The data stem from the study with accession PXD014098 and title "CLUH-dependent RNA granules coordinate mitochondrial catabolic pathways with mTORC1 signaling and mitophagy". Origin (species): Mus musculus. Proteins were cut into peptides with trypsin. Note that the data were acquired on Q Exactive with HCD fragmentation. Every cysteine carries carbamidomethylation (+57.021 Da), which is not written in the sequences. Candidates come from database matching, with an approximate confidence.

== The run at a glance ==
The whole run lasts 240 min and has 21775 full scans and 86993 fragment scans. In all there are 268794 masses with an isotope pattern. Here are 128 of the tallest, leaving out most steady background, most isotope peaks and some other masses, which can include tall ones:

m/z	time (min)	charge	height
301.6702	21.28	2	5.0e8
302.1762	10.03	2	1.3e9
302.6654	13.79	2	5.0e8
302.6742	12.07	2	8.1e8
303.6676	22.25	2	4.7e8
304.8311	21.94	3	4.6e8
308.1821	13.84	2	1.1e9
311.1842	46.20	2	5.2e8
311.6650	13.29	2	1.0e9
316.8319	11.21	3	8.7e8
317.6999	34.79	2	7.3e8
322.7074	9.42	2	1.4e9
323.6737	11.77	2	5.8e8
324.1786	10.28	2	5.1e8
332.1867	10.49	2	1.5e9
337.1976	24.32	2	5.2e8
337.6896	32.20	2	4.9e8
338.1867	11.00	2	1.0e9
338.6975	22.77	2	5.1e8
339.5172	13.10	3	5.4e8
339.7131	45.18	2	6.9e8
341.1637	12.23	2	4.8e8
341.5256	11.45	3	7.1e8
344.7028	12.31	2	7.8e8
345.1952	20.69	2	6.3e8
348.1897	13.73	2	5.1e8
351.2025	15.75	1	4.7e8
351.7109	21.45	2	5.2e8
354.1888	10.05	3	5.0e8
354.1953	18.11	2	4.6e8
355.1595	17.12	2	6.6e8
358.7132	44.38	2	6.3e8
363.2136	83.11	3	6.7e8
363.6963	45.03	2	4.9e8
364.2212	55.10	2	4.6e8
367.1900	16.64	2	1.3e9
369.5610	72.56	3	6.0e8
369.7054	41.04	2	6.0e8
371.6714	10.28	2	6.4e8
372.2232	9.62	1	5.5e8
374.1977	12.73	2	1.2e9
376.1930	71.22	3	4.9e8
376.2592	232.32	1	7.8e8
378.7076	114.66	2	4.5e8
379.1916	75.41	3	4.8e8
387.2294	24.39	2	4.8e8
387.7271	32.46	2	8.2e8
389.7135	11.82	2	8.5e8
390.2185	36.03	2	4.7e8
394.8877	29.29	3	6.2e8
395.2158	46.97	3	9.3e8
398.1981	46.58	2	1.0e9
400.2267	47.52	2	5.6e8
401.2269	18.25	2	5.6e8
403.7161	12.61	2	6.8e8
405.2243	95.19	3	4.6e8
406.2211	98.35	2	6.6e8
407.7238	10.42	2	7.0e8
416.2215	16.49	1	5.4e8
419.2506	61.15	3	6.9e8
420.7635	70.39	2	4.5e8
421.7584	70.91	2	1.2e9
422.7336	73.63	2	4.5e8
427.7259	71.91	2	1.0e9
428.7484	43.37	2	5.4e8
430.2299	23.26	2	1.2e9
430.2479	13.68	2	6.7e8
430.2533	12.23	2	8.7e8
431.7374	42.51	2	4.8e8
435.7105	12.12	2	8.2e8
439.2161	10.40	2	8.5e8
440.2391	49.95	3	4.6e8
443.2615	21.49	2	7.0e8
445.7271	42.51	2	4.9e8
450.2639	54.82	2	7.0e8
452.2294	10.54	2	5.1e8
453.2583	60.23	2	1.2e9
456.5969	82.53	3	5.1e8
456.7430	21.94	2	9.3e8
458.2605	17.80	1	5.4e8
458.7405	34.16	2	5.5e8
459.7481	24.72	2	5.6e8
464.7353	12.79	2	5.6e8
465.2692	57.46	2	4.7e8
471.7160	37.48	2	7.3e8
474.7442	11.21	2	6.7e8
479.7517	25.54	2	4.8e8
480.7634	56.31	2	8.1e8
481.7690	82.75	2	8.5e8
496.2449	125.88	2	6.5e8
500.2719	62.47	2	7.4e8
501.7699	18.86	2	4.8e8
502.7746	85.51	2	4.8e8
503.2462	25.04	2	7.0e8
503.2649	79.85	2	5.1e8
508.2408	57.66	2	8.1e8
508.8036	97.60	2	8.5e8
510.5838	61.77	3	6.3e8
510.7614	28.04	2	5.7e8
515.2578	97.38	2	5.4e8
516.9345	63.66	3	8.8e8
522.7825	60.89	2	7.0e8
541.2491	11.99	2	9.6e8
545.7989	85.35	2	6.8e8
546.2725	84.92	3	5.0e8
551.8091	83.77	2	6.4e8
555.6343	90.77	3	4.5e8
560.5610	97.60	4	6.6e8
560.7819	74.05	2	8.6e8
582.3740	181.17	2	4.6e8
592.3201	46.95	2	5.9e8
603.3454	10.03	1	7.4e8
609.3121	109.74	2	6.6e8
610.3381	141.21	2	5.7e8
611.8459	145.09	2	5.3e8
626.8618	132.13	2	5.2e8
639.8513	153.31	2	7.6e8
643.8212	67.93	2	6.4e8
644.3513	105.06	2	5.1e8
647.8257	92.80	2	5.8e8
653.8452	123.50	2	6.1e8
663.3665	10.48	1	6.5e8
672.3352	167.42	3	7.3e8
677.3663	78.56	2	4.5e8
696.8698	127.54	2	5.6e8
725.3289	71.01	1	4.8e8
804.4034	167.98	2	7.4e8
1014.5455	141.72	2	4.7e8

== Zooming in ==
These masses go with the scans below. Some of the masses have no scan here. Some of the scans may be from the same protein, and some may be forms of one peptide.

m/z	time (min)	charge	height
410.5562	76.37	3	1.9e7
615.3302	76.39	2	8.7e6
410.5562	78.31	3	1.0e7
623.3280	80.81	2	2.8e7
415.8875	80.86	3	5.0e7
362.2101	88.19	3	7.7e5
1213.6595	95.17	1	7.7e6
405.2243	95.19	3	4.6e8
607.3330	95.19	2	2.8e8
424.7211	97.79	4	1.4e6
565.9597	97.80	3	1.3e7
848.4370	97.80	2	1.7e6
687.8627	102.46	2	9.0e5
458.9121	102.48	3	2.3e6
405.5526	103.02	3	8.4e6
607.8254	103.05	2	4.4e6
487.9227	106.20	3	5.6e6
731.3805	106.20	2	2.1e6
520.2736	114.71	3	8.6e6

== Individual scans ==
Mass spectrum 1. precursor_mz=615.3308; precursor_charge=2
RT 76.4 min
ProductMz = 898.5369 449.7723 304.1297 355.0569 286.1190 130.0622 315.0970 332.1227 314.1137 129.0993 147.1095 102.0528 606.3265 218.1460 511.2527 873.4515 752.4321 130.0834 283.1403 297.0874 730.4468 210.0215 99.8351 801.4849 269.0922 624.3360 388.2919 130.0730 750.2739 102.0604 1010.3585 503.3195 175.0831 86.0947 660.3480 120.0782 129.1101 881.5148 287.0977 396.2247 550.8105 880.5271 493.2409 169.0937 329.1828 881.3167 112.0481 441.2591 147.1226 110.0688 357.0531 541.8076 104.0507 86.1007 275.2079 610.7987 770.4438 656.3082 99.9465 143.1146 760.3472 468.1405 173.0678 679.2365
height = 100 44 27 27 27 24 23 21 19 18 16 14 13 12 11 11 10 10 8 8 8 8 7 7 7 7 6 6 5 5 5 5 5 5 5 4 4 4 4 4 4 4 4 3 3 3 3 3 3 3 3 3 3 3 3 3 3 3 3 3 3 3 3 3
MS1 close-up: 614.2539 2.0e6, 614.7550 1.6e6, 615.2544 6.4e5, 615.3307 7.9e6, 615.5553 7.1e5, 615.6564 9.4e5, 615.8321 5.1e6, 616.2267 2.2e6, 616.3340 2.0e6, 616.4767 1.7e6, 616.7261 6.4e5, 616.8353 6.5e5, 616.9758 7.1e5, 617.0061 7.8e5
Ion assignments:
- y2 +KK, 275.21
- y3 +L, 388.29
- y4 +D, 503.32
- y6 +NL, 730.45
- y7 +A, 801.48
- y8 +P, 898.54
- y8++, 449.77
- y9++ +W[+15.9949], 550.81
- b2 +EW[+15.9949], 332.12
- y8-H2O, 880.53
- y8-NH3, 881.51
- y8-NH3++, 441.26
- y9-H2O++, 541.81
- b2-H2O, 314.11
- a2, 304.13
- parent-H2O++, 606.33
- int PAN, 283.14
- int PANL, 396.22
- int PANLD, 511.25
- int PANLDL, 624.34
- L/I immonium, 86.09
Peptide: EW[+15.9949]PANLDLKK
Posterior probability: 0.90
From: Carbamoyl-phosphate synthase [ammonia], mitochondrial (Cps1, Q8C196)

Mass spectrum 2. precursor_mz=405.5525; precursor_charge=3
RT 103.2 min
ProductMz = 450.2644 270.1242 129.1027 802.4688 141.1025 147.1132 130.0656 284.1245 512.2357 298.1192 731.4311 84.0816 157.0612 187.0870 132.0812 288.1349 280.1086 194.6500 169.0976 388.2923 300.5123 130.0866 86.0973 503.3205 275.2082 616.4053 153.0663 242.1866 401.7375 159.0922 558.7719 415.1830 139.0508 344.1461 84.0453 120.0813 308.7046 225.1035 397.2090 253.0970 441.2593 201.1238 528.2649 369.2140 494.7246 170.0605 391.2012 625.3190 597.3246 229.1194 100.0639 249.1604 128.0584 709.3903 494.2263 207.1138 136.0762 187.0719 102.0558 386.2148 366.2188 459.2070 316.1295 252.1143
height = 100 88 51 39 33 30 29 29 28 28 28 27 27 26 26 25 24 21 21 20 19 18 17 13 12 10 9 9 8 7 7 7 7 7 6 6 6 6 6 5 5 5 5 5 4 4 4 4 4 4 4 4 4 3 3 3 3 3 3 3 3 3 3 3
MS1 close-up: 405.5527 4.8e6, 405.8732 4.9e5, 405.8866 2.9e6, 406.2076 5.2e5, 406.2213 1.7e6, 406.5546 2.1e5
Relative to scan 1, this peptide measures about 15.01 Da lighter. The peaks in common include scan 1's y2, y3 and y4.
Ion assignments:
- y1 +K, 147.11
- y2 +K, 275.21
- y3 +L, 388.29
- y3++, 194.65
- y4 +D, 503.32
- y5 +L, 616.41
- y5++, 308.70
- y6 +N[+0.9840], 731.43
- y6++, 366.22
- y7 +A, 802.47
- y7++, 401.74
- y8++ +P, 450.26
- y8+++, 300.51
- b2 +EW, 316.13
- y1-H2O, 129.10
- y1-NH3, 130.09
- y8-H2O++, 441.26
- b2-H2O, 298.12
- a1, 102.06
- a2, 288.13
- int PA-CO, 141.10
- int PA, 169.10
- int AN[+0.9840], 187.07
- int N[+0.9840]L-CO, 201.12
- int N[+0.9840]L, 229.12
- int LK, 242.19
- int PAN[+0.9840], 284.12
- int N[+0.9840]LD, 344.15
- int PAN[+0.9840]L, 397.21
- int AN[+0.9840]LD, 415.18
- int PAN[+0.9840]LD, 512.24
- int PAN[+0.9840]LDL, 625.32
- E-H2O immonium, 84.05
- K-NH3 immonium, 84.08
- L/I immonium, 86.10
- W immonium, 159.09
Peptide: EWPAN[+0.9840]LDLKK
Posterior probability: 0.99
From: Carbamoyl-phosphate synthase [ammonia], mitochondrial (Cps1, Q8C196)

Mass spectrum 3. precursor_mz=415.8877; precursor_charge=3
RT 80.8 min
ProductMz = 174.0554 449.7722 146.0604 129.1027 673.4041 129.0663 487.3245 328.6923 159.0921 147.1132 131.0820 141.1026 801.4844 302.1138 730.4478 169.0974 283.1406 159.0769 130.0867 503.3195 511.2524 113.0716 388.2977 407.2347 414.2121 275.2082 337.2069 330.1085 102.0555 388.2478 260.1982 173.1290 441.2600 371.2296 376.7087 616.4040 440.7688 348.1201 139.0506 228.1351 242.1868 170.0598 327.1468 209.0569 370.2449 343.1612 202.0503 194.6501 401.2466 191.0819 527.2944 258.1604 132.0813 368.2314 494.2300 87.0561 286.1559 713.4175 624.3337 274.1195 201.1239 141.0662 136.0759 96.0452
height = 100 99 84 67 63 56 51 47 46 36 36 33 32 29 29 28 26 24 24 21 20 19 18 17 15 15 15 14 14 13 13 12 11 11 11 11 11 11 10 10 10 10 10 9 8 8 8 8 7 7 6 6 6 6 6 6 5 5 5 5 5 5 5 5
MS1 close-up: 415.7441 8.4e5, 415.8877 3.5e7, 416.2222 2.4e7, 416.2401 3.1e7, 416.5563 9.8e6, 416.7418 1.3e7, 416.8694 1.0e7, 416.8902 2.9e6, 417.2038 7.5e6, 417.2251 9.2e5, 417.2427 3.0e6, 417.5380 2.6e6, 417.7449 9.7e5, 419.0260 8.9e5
Relative to scan 1, this peptide measures about 15.99 Da heavier. The peaks in common include scan 1's y2, y4, y6, y7 and y8++. Moved by the same mass: scan 1's b2 to 348.12.
Ion assignments:
- y1 +K, 147.11
- y2 +K, 275.21
- y3++ +L, 194.65
- y4 +D, 503.32
- y5 +L, 616.40
- y6 +N, 730.45
- y7 +A, 801.48
- y7++, 401.25
- y8++ +P, 449.77
- b2 +EW[+31.9898], 348.12
- y1-H2O, 129.10
- y1-NH3, 130.09
- y6-NH3, 713.42
- y8-H2O++, 440.77
- y8-NH3++, 441.26
- b2-H2O, 330.11
- a1, 102.06
- int PAN, 283.14
- int NLD, 343.16
- int PANLD, 511.25
- int PANLDL, 624.33
- N immonium, 87.06
- W immonium, 159.09
Peptide: EW[+31.9898]PANLDLKK
Posterior probability: 0.90
From: Carbamoyl-phosphate synthase [ammonia], mitochondrial (Cps1, Q8C196)

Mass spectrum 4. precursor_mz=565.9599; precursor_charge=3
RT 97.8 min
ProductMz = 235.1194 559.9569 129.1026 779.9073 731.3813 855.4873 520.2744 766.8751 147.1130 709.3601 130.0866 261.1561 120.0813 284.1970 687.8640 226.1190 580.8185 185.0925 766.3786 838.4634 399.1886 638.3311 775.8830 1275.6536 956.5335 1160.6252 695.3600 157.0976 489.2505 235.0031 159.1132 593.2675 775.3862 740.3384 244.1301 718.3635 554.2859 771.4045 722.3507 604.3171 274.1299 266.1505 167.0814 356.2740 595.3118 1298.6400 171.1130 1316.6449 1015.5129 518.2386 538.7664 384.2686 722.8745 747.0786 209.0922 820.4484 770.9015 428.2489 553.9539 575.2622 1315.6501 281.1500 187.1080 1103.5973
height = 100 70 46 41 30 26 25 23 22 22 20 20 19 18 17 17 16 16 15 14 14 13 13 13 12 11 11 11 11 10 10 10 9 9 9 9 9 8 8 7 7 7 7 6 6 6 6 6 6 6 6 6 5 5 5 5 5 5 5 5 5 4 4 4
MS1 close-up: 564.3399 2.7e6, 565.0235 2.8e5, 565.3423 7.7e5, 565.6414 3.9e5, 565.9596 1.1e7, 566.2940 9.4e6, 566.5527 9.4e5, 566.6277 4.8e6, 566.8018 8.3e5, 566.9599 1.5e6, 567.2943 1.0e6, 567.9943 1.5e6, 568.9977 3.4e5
Ion assignments:
- y1 +K, 147.11
- y2 +N, 261.16
- y4 +PM, 489.25
- y7 +PRL, 855.49
- y7++, 428.25
- y8 +T, 956.53
- y9 +F, 1103.60
- y10 +G, 1160.63
- y10++, 580.82
- y11 +D, 1275.65
- y11++, 638.33
- y12++ +V, 687.86
- y13++ +S, 731.38
- y14++ +P, 779.91
- y14+++, 520.27
- b2 +HP, 235.12
- b6, 593.27
- b7 +F, 740.34
- b11++, 604.32
- b13++ +PM, 718.36
- b14++ +N, 775.39
- y1-H2O, 129.10
- y1-NH3, 130.09
- y2-NH3, 244.13
- y7-NH3, 838.46
- y13-NH3++, 722.87
- y14-H2O++, 770.90
- b5-H2O, 518.24
- b6-H2O, 575.26
- b10-H2O++, 538.77
- b11-H2O++, 595.31
- b13-H2O++, 709.36
- b14-H2O++, 766.38
- b14-NH3++, 766.88
- parent-H2O+++, 559.96
- int PS-CO, 157.10
- int SV-CO, 159.11
- int PS-H2O, 167.08
- int PS, 185.09
- int SV, 187.11
- int PSVD, 399.19
- F immonium, 120.08
- y14-H2O++ isotope, 771.40
- b14++ isotope, 775.88
Peptide: HPSVDGFTPRLPMNK
Posterior probability: 0.99
From: Carbamoyl-phosphate synthase [ammonia], mitochondrial (Cps1, Q8C196)

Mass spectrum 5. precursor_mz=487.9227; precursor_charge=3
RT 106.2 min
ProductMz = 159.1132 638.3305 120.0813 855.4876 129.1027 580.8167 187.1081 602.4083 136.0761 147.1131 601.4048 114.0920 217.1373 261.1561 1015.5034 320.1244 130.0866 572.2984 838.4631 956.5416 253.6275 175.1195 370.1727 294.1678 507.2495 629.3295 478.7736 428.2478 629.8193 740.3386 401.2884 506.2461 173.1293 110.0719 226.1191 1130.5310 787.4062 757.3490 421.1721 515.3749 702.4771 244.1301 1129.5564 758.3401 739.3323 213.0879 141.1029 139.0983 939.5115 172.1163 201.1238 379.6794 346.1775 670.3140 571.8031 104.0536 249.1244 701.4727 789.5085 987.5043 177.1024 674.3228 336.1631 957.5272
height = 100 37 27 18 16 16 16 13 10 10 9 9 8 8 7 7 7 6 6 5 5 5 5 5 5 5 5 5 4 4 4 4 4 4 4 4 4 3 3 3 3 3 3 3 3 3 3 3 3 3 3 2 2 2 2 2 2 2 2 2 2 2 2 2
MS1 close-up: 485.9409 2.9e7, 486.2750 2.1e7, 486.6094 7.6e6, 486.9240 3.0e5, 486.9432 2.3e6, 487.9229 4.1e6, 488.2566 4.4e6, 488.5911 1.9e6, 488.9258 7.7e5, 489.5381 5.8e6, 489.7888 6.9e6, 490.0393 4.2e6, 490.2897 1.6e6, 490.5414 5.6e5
Relative to scan 4, this peptide measures about 234.11 Da lighter. The peaks in common include that scan's y1, y2, y7, y7++, y8, y10++ and y11++.
Ion assignments:
- y1 +K, 147.11
- y2 +N, 261.16
- y7, 855.49
- y7++, 428.25
- y8 +T, 956.54
- y8++, 478.77
- y10++ +GF, 580.82
- y11++ +D, 638.33
- b2 +SV, 187.11
- y1-H2O, 129.10
- y1-NH3, 130.09
- y2-NH3, 244.13
- y7-NH3, 838.46
- y8-NH3, 939.51
- y10-NH3++, 572.30
- y11-H2O++, 629.33
- y11-NH3++, 629.82
- a2, 159.11
- int FT, 249.12
- int DGF, 320.12
- int FTP, 346.18
- int DGFT, 421.17
- M immonium, 104.05
- F immonium, 120.08
Peptide: SVDGFTPRLPMNK
Posterior probability: 0.99
From: Carbamoyl-phosphate synthase [ammonia], mitochondrial (Cps1, Q8C196)

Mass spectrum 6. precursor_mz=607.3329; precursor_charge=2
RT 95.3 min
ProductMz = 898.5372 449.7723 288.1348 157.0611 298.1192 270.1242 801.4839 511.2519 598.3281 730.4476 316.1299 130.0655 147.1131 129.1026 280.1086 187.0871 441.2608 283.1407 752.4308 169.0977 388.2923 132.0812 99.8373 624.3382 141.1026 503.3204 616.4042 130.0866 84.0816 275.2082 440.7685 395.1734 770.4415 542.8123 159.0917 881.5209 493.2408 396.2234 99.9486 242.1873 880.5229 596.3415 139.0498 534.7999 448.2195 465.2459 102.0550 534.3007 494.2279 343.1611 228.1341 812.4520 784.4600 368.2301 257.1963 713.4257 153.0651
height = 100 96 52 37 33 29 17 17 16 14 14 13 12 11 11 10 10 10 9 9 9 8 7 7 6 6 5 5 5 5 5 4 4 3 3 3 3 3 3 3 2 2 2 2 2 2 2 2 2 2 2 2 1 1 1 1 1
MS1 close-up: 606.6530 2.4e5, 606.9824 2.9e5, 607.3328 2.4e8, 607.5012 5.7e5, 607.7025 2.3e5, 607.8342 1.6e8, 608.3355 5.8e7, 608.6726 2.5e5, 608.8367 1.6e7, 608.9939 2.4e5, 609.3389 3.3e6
Relative to scan 2, this peptide measures about 0.98 Da lighter. Shared peaks include scan 2's b2, y1, y2, y3, y4 and y5. Moved by the same mass, divided by the ion's charge: scan 2's y6 to 730.45, y7 to 801.48, y8++ to 449.77.
Ion assignments:
- y1 +K, 147.11
- y2 +K, 275.21
- y3 +L, 388.29
- y4 +D, 503.32
- y5 +L, 616.40
- y6 +N, 730.45
- y7 +A, 801.48
- y8 +P, 898.54
- y8++, 449.77
- y9++ +W, 542.81
- b2 +EW, 316.13
- y1-H2O, 129.10
- y1-NH3, 130.09
- y2-H2O, 257.20
- y6-NH3, 713.43
- y7-NH3, 784.46
- y8-H2O, 880.52
- y8-H2O++, 440.77
- y8-NH3++, 441.26
- y9-NH3++, 534.30
- b2-H2O, 298.12
- b3-H2O, 395.17
- a1, 102.06
- a2, 288.13
- parent-H2O++, 598.33
- int PA-CO, 141.10
- int PA, 169.10
- int NL, 228.13
- int LK, 242.19
- int PAN, 283.14
- int NLD, 343.16
- int PANL, 396.22
- int PANLD, 511.25
- int PANLDL, 624.34
- K-NH3 immonium, 84.08
- W immonium, 159.09
- y9-NH3++ isotope, 534.80
Peptide: EWPANLDLKK
Posterior probability: 0.99
From: Carbamoyl-phosphate synthase [ammonia], mitochondrial (Cps1, Q8C196)

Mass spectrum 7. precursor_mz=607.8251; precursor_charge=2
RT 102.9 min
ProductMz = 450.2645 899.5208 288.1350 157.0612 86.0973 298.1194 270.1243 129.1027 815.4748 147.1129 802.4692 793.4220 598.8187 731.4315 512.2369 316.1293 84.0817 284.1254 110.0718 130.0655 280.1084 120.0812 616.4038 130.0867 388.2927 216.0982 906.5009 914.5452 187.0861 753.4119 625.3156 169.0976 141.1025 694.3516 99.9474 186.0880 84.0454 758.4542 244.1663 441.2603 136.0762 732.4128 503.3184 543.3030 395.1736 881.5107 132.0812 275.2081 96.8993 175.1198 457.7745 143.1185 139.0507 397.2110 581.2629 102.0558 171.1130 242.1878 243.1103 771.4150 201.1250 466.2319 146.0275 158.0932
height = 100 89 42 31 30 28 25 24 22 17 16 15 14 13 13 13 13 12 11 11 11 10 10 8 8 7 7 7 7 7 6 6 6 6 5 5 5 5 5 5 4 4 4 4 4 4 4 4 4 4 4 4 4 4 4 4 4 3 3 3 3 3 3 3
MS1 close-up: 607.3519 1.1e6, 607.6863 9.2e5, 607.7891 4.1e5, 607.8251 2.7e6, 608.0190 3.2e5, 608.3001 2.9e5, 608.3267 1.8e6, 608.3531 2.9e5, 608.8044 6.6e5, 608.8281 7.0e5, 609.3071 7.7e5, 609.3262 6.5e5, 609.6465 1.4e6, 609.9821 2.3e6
Same neutral mass as scan 2, in a different charge state and at about the same time. Recurring here: scan 2's y1, y2, y3, y4, y5, y6, y7 and y8++.
Ion assignments:
- y1 +K, 147.11
- y2 +K, 275.21
- y3 +L, 388.29
- y4 +D, 503.32
- y5 +L, 616.40
- y6 +N[+0.9840], 731.43
- y7 +A, 802.47
- y8 +P, 899.52
- y8++, 450.26
- y9++ +W, 543.30
- b2 +EW, 316.13
- y1-H2O, 129.10
- y1-NH3, 130.09
- y8-H2O, 881.51
- y8-H2O++, 441.26
- b2-H2O, 298.12
- b3-H2O, 395.17
- a1, 102.06
- a2, 288.14
- parent-H2O++, 598.82
- int PA-CO, 141.10
- int PA, 169.10
- int LK, 242.19
- int PAN[+0.9840], 284.13
- int PAN[+0.9840]L, 397.21
- int PAN[+0.9840]LD, 512.24
- int PAN[+0.9840]LDL, 625.32
- E-H2O immonium, 84.05
- K-NH3 immonium, 84.08
- L/I immonium, 86.10
Peptide: EWPAN[+0.9840]LDLKK
Posterior probability: 0.99
From: Carbamoyl-phosphate synthase [ammonia], mitochondrial (Cps1, Q8C196)

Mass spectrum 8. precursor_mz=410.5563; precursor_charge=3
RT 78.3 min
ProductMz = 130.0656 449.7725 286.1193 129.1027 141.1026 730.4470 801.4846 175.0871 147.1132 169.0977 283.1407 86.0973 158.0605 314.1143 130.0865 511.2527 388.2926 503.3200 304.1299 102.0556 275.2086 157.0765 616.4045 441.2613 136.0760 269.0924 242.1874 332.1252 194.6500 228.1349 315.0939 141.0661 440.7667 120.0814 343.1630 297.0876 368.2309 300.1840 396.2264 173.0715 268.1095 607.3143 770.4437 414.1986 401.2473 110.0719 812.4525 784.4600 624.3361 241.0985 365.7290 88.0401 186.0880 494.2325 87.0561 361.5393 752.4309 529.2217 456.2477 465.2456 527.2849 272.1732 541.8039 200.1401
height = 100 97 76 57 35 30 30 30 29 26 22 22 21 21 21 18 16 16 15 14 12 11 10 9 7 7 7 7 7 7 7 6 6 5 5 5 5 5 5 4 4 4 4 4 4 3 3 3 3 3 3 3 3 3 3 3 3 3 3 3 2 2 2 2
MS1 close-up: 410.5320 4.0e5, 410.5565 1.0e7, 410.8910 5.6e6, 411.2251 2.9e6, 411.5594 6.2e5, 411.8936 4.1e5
The same neutral mass as scan 1, at another charge, but 2 min later. Recurring here: that scan's b2, y2, y3, y4, y6, y7 and y8++.
Ion assignments:
- y1 +K, 147.11
- y2 +K, 275.21
- y3 +L, 388.29
- y3++, 194.65
- y4 +D, 503.32
- y5 +L, 616.40
- y6 +N, 730.45
- y6++, 365.73
- y7 +A, 801.48
- y7++, 401.25
- y8++ +P, 449.77
- y8+++, 300.18
- b2 +EW[+15.9949], 332.13
- y1-H2O, 129.10
- y1-NH3, 130.09
- y7-NH3, 784.46
- y8-H2O++, 440.77
- y8-NH3++, 441.26
- y9-H2O++, 541.80
- b2-H2O, 314.11
- a1, 102.06
- a2, 304.13
- int PA-CO, 141.10
- int PA, 169.10
- int AN, 186.09
- int NL-CO, 200.14
- int NL, 228.13
- int LK, 242.19
- int PAN, 283.14
- int NLD, 343.16
- int PANL, 396.23
- int ANLD, 414.20
- int NLDL, 456.25
- int PANLD, 511.25
- int PANLDL, 624.34
- L/I immonium, 86.10
- N immonium, 87.06
- D immonium, 88.04
Peptide: EW[+15.9949]PANLDLKK
Posterior probability: 0.75
From: Carbamoyl-phosphate synthase [ammonia], mitochondrial (Cps1, Q8C196), if the peptide is right

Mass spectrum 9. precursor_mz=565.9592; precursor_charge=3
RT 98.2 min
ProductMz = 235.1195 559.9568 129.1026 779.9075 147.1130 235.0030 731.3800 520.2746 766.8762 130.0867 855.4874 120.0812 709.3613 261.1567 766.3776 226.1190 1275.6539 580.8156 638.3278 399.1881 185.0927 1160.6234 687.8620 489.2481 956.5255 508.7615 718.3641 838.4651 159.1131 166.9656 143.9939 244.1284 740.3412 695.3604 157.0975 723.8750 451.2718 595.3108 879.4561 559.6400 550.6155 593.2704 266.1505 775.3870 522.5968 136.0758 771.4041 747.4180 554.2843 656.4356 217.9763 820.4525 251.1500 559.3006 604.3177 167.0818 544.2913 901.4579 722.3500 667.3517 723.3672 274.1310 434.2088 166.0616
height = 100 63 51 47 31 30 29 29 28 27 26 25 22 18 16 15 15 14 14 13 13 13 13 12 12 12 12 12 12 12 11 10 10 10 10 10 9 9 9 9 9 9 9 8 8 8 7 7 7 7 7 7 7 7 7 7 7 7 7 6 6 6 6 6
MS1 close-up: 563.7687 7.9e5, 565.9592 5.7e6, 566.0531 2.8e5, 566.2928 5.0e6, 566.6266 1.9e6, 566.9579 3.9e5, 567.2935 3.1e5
Same precursor as scan 4 and at about the same time. The peaks in common include that scan's y10, y10++, y11, y11++, y12++, y13++, y14++ and y14+++.
Ion assignments:
- y1 +K, 147.11
- y2 +N, 261.16
- y4 +PM, 489.25
- y7 +PRL, 855.49
- y8 +T, 956.53
- y10 +GF, 1160.62
- y10++, 580.82
- y11 +D, 1275.65
- y11++, 638.33
- y12++ +V, 687.86
- y13++ +S, 731.38
- y14++ +P, 779.91
- y14+++, 520.27
- b2 +HP, 235.12
- b6, 593.27
- b7 +F, 740.34
- b11++, 604.32
- b13++ +PM, 718.36
- b14++ +N, 775.39
- y1-H2O, 129.10
- y1-NH3, 130.09
- y2-NH3, 244.13
- y7-NH3, 838.47
- y14-NH3++, 771.40
- b11-H2O++, 595.31
- b13-H2O++, 709.36
- b14-H2O++, 766.38
- b14-NH3++, 766.88
- parent-H2O+++, 559.96
- int PS-CO, 157.10
- int PS-H2O, 167.08
- int PS, 185.09
- int PSVD, 399.19
- F immonium, 120.08
Peptide: HPSVDGFTPRLPMNK
Posterior probability: 0.99
From: Carbamoyl-phosphate synthase [ammonia], mitochondrial (Cps1, Q8C196)

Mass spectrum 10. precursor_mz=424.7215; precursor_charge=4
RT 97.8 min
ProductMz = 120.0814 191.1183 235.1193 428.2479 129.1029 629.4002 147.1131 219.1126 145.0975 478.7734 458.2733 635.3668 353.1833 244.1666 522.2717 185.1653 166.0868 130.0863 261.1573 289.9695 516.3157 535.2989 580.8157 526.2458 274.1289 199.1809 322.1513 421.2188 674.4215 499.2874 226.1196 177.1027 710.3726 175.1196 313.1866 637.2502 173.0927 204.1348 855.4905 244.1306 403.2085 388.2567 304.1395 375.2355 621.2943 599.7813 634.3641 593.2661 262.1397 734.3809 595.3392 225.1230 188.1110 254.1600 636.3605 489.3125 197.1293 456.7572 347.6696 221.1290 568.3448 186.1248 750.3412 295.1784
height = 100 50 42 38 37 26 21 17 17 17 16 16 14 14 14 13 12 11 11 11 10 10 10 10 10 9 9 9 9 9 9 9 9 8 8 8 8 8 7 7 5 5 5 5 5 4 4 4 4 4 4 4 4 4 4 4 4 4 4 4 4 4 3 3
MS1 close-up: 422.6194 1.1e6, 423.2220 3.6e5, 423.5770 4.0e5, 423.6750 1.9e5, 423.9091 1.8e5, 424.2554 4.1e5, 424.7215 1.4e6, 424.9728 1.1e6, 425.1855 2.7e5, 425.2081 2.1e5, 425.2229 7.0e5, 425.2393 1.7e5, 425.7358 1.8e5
The same neutral mass as scan 4, in a different charge state and at about the same time. Recurring here: scan 4's b2, b6, y1, y2, y7, y7++ and y10++.
Ion assignments:
- y1 +K, 147.11
- y2 +N, 261.16
- y7, 855.49
- y7++, 428.25
- y8++ +T, 478.77
- y10++ +GF, 580.82
- b2 +HP, 235.12
- b3 +S, 322.15
- b4 +V, 421.22
- b6 +DG, 593.27
- b11+++, 403.21
- y1-H2O, 129.10
- y1-NH3, 130.09
- y2-NH3, 244.13
- b3-H2O, 304.14
- int PRLPM, 595.34
- F immonium, 120.08
Peptide: HPSVDGFTPRLPMNK
Posterior probability: 0.99
From: Carbamoyl-phosphate synthase [ammonia], mitochondrial (Cps1, Q8C196)

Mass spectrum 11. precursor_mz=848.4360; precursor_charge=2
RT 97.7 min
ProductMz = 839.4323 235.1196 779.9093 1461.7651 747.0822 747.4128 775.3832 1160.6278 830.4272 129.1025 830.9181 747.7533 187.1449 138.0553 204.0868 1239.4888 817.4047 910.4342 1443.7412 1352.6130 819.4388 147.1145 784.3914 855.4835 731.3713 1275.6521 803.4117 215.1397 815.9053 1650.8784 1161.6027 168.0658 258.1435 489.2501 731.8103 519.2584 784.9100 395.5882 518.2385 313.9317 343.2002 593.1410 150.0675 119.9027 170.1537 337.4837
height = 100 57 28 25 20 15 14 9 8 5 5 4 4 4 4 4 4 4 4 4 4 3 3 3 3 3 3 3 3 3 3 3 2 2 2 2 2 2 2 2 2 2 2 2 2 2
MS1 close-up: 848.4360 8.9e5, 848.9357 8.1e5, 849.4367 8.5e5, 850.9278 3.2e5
The same neutral mass as scan 4, in a different charge state and at about the same time. Recurring here: scan 4's b2, b14++, y1, y4, y7, y10, y11 and y14++.
Ion assignments:
- y1 +K, 147.11
- y4 +PMN, 489.25
- y7 +PRL, 855.48
- y10 +GFT, 1160.63
- y11 +D, 1275.65
- y13 +SV, 1461.77
- y14++ +P, 779.91
- b2 +HP, 235.12
- b14++, 775.38
- y1-H2O, 129.10
- y13-H2O, 1443.74
- b5-H2O, 518.24
- parent-H2O++, 839.43
Peptide: HPSVDGFTPRLPMNK
Posterior probability: 0.99
From: Carbamoyl-phosphate synthase [ammonia], mitochondrial (Cps1, Q8C196)

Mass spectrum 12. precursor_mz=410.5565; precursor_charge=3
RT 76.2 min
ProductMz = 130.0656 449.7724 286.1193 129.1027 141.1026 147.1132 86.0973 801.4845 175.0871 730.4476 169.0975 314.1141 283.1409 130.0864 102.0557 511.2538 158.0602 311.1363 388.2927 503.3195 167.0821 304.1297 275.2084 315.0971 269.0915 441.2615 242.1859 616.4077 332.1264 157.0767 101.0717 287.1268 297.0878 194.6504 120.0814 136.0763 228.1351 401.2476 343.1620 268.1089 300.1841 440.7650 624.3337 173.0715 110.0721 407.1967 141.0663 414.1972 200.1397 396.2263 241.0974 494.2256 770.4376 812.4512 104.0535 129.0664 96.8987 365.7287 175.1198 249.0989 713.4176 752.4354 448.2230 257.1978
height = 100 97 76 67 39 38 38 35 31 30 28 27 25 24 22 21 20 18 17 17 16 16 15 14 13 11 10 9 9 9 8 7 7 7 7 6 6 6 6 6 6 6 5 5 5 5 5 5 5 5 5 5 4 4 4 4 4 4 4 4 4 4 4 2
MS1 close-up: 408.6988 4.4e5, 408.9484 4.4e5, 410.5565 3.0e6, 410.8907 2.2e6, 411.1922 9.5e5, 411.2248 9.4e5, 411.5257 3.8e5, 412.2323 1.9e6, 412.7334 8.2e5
The same neutral mass as scan 1, at another charge and at about the same time. Recurring here: scan 1's b2, y2, y3, y4, y6, y7 and y8++.
Ion assignments:
- y1 +K, 147.11
- y2 +K, 275.21
- y3 +L, 388.29
- y3++, 194.65
- y4 +D, 503.32
- y5 +L, 616.41
- y6 +N, 730.45
- y6++, 365.73
- y7 +A, 801.48
- y7++, 401.25
- y8++ +P, 449.77
- y8+++, 300.18
- b2 +EW[+15.9949], 332.13
- y1-H2O, 129.10
- y1-NH3, 130.09
- y2-H2O, 257.20
- y6-NH3, 713.42
- y8-H2O++, 440.77
- y8-NH3++, 441.26
- b2-H2O, 314.11
- a1, 102.06
- a2, 304.13
- int PA-CO, 141.10
- int PA, 169.10
- int NL-CO, 200.14
- int NL, 228.14
- int LK, 242.19
- int PAN, 283.14
- int NLD, 343.16
- int PANL, 396.23
- int ANLD, 414.20
- int PANLD, 511.25
- int PANLDL, 624.33
- L/I immonium, 86.10
Peptide: EW[+15.9949]PANLDLKK
Posterior probability: 0.75
From: Carbamoyl-phosphate synthase [ammonia], mitochondrial (Cps1, Q8C196), if the peptide is right

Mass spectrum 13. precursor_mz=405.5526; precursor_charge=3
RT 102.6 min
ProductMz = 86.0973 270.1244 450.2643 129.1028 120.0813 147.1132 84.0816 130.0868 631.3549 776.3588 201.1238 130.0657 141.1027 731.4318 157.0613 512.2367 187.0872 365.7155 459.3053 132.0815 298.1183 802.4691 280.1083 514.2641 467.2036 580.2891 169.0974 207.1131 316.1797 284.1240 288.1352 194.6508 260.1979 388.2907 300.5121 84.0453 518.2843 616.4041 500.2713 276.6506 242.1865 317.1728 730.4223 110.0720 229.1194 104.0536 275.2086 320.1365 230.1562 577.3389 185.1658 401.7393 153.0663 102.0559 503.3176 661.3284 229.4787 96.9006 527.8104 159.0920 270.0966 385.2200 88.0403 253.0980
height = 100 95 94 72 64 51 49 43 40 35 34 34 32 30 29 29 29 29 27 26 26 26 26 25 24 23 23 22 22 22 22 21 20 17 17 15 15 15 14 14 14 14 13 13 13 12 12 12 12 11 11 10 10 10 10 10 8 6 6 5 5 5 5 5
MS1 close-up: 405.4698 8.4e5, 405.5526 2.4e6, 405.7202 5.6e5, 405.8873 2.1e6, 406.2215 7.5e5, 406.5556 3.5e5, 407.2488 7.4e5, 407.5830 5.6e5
The same precursor as scan 2. Recurring here: that scan's y3++, y4, y5, y6, y7, y7++, y8++ and y8+++.
Ion assignments:
- y1 +K, 147.11
- y2 +K, 275.21
- y3 +L, 388.29
- y3++, 194.65
- y4 +D, 503.32
- y5 +L, 616.40
- y6 +N[+0.9840], 731.43
- y7 +A, 802.47
- y7++, 401.74
- y8++ +P, 450.26
- y8+++, 300.51
- y1-H2O, 129.10
- y1-NH3, 130.09
- b2-H2O, 298.12
- a1, 102.06
- a2, 288.14
- int PAN[+0.9840], 284.12
- int PAN[+0.9840]LD, 512.24
- E-H2O immonium, 84.05
- K-NH3 immonium, 84.08
- L/I immonium, 86.10
- D immonium, 88.04
- W immonium, 159.09
Peptide: EWPAN[+0.9840]LDLKK
Posterior probability: 0.99
From: Carbamoyl-phosphate synthase [ammonia], mitochondrial (Cps1, Q8C196)

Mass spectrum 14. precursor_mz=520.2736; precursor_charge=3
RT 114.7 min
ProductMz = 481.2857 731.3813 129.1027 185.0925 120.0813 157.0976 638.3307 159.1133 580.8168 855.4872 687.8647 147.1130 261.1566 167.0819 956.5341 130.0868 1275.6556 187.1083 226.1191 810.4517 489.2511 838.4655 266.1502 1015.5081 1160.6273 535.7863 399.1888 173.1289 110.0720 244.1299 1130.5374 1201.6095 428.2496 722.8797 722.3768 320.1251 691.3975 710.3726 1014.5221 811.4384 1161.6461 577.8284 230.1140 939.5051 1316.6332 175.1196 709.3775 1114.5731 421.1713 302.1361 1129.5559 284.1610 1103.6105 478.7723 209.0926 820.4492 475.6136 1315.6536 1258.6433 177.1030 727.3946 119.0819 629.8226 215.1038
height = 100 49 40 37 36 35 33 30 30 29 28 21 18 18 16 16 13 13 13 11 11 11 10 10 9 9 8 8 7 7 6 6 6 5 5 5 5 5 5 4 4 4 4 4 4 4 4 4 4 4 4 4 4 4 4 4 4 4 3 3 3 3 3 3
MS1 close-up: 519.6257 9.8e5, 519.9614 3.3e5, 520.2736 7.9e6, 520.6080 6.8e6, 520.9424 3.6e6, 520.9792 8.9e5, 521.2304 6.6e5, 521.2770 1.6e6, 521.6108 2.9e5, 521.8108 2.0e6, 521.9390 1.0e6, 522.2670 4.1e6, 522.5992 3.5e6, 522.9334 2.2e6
Compared with scan 5, the neutral mass is about 97.05 Da heavier. Shared peaks include scan 5's y1, y2, y7, y7++, y8, y8++, y10++ and y11++. Shifted by that mass: that scan's b2 to 284.16 (b3 here).
Ion assignments:
- y1 +K, 147.11
- y2 +N, 261.16
- y4 +PM, 489.25
- y7 +PRL, 855.49
- y7++, 428.25
- y8 +T, 956.53
- y8++, 478.77
- y9 +F, 1103.61
- y10 +G, 1160.63
- y10++, 580.82
- y11 +D, 1275.66
- y11++, 638.33
- y12++ +V, 687.86
- y13++ +S, 731.38
- b2 +PS, 185.09
- b3 +V, 284.16
- b4 +D, 399.19
- b10++, 535.79
- y1-H2O, 129.10
- y1-NH3, 130.09
- y2-NH3, 244.13
- y7-NH3, 838.47
- y8-NH3, 939.51
- y11-NH3++, 629.82
- y13-H2O++, 722.38
- b2-H2O, 167.08
- b3-H2O, 266.15
- a2, 157.10
- int SV-CO, 159.11
- int SV, 187.11
- int VD, 215.10
- int SVD, 302.14
- int DGF, 320.13
- int DGFT, 421.17
- F immonium, 120.08
- y13-H2O++ isotope, 722.88
Peptide: PSVDGFTPRLPMNK
Posterior probability: 0.99
From: Carbamoyl-phosphate synthase [ammonia], mitochondrial (Cps1, Q8C196)

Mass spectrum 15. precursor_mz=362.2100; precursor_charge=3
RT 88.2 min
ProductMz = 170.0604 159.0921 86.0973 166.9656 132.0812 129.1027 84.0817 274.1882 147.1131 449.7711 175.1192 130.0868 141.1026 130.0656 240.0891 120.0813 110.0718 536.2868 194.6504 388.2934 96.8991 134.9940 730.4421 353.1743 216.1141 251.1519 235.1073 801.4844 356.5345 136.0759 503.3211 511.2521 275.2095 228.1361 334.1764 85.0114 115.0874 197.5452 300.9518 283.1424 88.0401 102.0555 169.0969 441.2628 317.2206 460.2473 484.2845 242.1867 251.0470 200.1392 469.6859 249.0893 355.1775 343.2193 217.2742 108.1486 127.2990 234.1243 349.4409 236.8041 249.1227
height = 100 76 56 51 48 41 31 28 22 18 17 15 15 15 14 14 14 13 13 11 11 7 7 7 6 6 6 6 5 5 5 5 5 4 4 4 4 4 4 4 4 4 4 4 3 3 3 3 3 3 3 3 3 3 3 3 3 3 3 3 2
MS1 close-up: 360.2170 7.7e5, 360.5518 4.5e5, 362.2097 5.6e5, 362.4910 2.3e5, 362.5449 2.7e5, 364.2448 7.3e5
Against scan 6, the neutral mass is about 129.04 Da lighter. Shared peaks include scan 6's y1, y2, y3, y4, y6, y7 and y8++.
Ion assignments:
- y1 +K, 147.11
- y2 +K, 275.21
- y3 +L, 388.29
- y3++, 194.65
- y4 +D, 503.32
- y6 +NL, 730.44
- y7 +A, 801.48
- y8++ +P, 449.77
- b3 +WPA, 355.18
- y1-H2O, 129.10
- y1-NH3, 130.09
- y8-NH3++, 441.26
- parent-NH3+++, 356.53
- int PAN, 283.14
- int PANLD, 511.25
- K-NH3 immonium, 84.08
- L/I immonium, 86.10
- D immonium, 88.04
- W immonium, 159.09
Peptide: WPANLDLKK
Posterior probability: 0.99
From: Carbamoyl-phosphate synthase [ammonia], mitochondrial (Cps1, Q8C196)

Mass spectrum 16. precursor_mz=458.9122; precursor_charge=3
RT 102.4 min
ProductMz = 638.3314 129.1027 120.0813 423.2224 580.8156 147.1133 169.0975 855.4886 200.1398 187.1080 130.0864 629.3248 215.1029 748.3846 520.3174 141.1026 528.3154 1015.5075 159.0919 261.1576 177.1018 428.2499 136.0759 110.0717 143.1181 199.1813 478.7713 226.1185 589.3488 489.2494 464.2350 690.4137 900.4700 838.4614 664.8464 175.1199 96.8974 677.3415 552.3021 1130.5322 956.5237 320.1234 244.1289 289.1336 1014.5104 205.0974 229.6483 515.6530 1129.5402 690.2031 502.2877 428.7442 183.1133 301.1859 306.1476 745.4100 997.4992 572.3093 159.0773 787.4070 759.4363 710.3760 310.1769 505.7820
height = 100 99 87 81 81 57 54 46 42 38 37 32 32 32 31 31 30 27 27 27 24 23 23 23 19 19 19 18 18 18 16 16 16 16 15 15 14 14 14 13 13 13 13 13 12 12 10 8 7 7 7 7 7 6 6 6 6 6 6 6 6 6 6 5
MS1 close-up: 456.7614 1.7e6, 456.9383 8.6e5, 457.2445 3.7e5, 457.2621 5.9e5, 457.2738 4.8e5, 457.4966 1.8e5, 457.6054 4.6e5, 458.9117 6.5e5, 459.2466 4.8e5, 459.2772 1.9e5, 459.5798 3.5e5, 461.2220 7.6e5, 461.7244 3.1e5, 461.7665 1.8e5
Relative to scan 5, this peptide measures about 87.03 Da lighter. Shared peaks include that scan's y1, y2, y7, y7++, y8, y8++, y10++ and y11++.
Ion assignments:
- y1 +K, 147.11
- y2 +N, 261.16
- y4 +PM, 489.25
- y7 +PRL, 855.49
- y7++, 428.25
- y8 +T, 956.52
- y8++, 478.77
- y9++ +F, 552.30
- y10++ +G, 580.82
- y11++ +D, 638.33
- b2 +VD, 215.10
- y1-H2O, 129.10
- y1-NH3, 130.09
- y7-NH3, 838.46
- y10-NH3++, 572.31
- y11-H2O++, 629.32
- a2, 187.11
- a3, 244.13
- int GF-CO, 177.10
- int GF, 205.10
- int GFT, 306.15
- int DGF, 320.12
- F immonium, 120.08
Peptide: VDGFTPRLPMNK
Posterior probability: 0.99
From: Carbamoyl-phosphate synthase [ammonia], mitochondrial (Cps1, Q8C196)

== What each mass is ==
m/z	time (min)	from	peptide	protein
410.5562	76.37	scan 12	EW[+15.9949]PANLDLKK (uncertain)	Cps1, if the peptide is right
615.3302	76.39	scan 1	EW[+15.9949]PANLDLKK	Cps1
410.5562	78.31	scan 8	EW[+15.9949]PANLDLKK (uncertain)	Cps1, if the peptide is right
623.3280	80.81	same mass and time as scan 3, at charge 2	EW[+31.9898]PANLDLKK	Cps1
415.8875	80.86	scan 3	EW[+31.9898]PANLDLKK	Cps1
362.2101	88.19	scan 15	WPANLDLKK	Cps1
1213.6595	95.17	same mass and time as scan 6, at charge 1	EWPANLDLKK	Cps1
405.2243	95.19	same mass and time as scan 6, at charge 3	EWPANLDLKK	Cps1
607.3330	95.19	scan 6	EWPANLDLKK	Cps1
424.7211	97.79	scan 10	HPSVDGFTPRLPMNK	Cps1
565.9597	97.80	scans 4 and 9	HPSVDGFTPRLPMNK	Cps1
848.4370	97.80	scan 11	HPSVDGFTPRLPMNK	Cps1
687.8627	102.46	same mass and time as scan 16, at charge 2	VDGFTPRLPMNK	Cps1
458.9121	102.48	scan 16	VDGFTPRLPMNK	Cps1
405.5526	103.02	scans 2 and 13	EWPAN[+0.9840]LDLKK	Cps1
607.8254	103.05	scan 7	EWPAN[+0.9840]LDLKK	Cps1
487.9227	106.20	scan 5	SVDGFTPRLPMNK	Cps1
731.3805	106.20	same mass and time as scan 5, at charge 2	SVDGFTPRLPMNK	Cps1
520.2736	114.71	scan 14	PSVDGFTPRLPMNK	Cps1

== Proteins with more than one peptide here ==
- Scans 1, 2, 3, 4, 5, 6, 7, 9, 10, 11, 13, 14, 15 and 16: 6 peptides of Carbamoyl-phosphate synthase [ammonia], mitochondrial (Cps1, Q8C196). These scans cover residues 817-841 of its 1500 residues. Scans 8 and 12 may belong here too.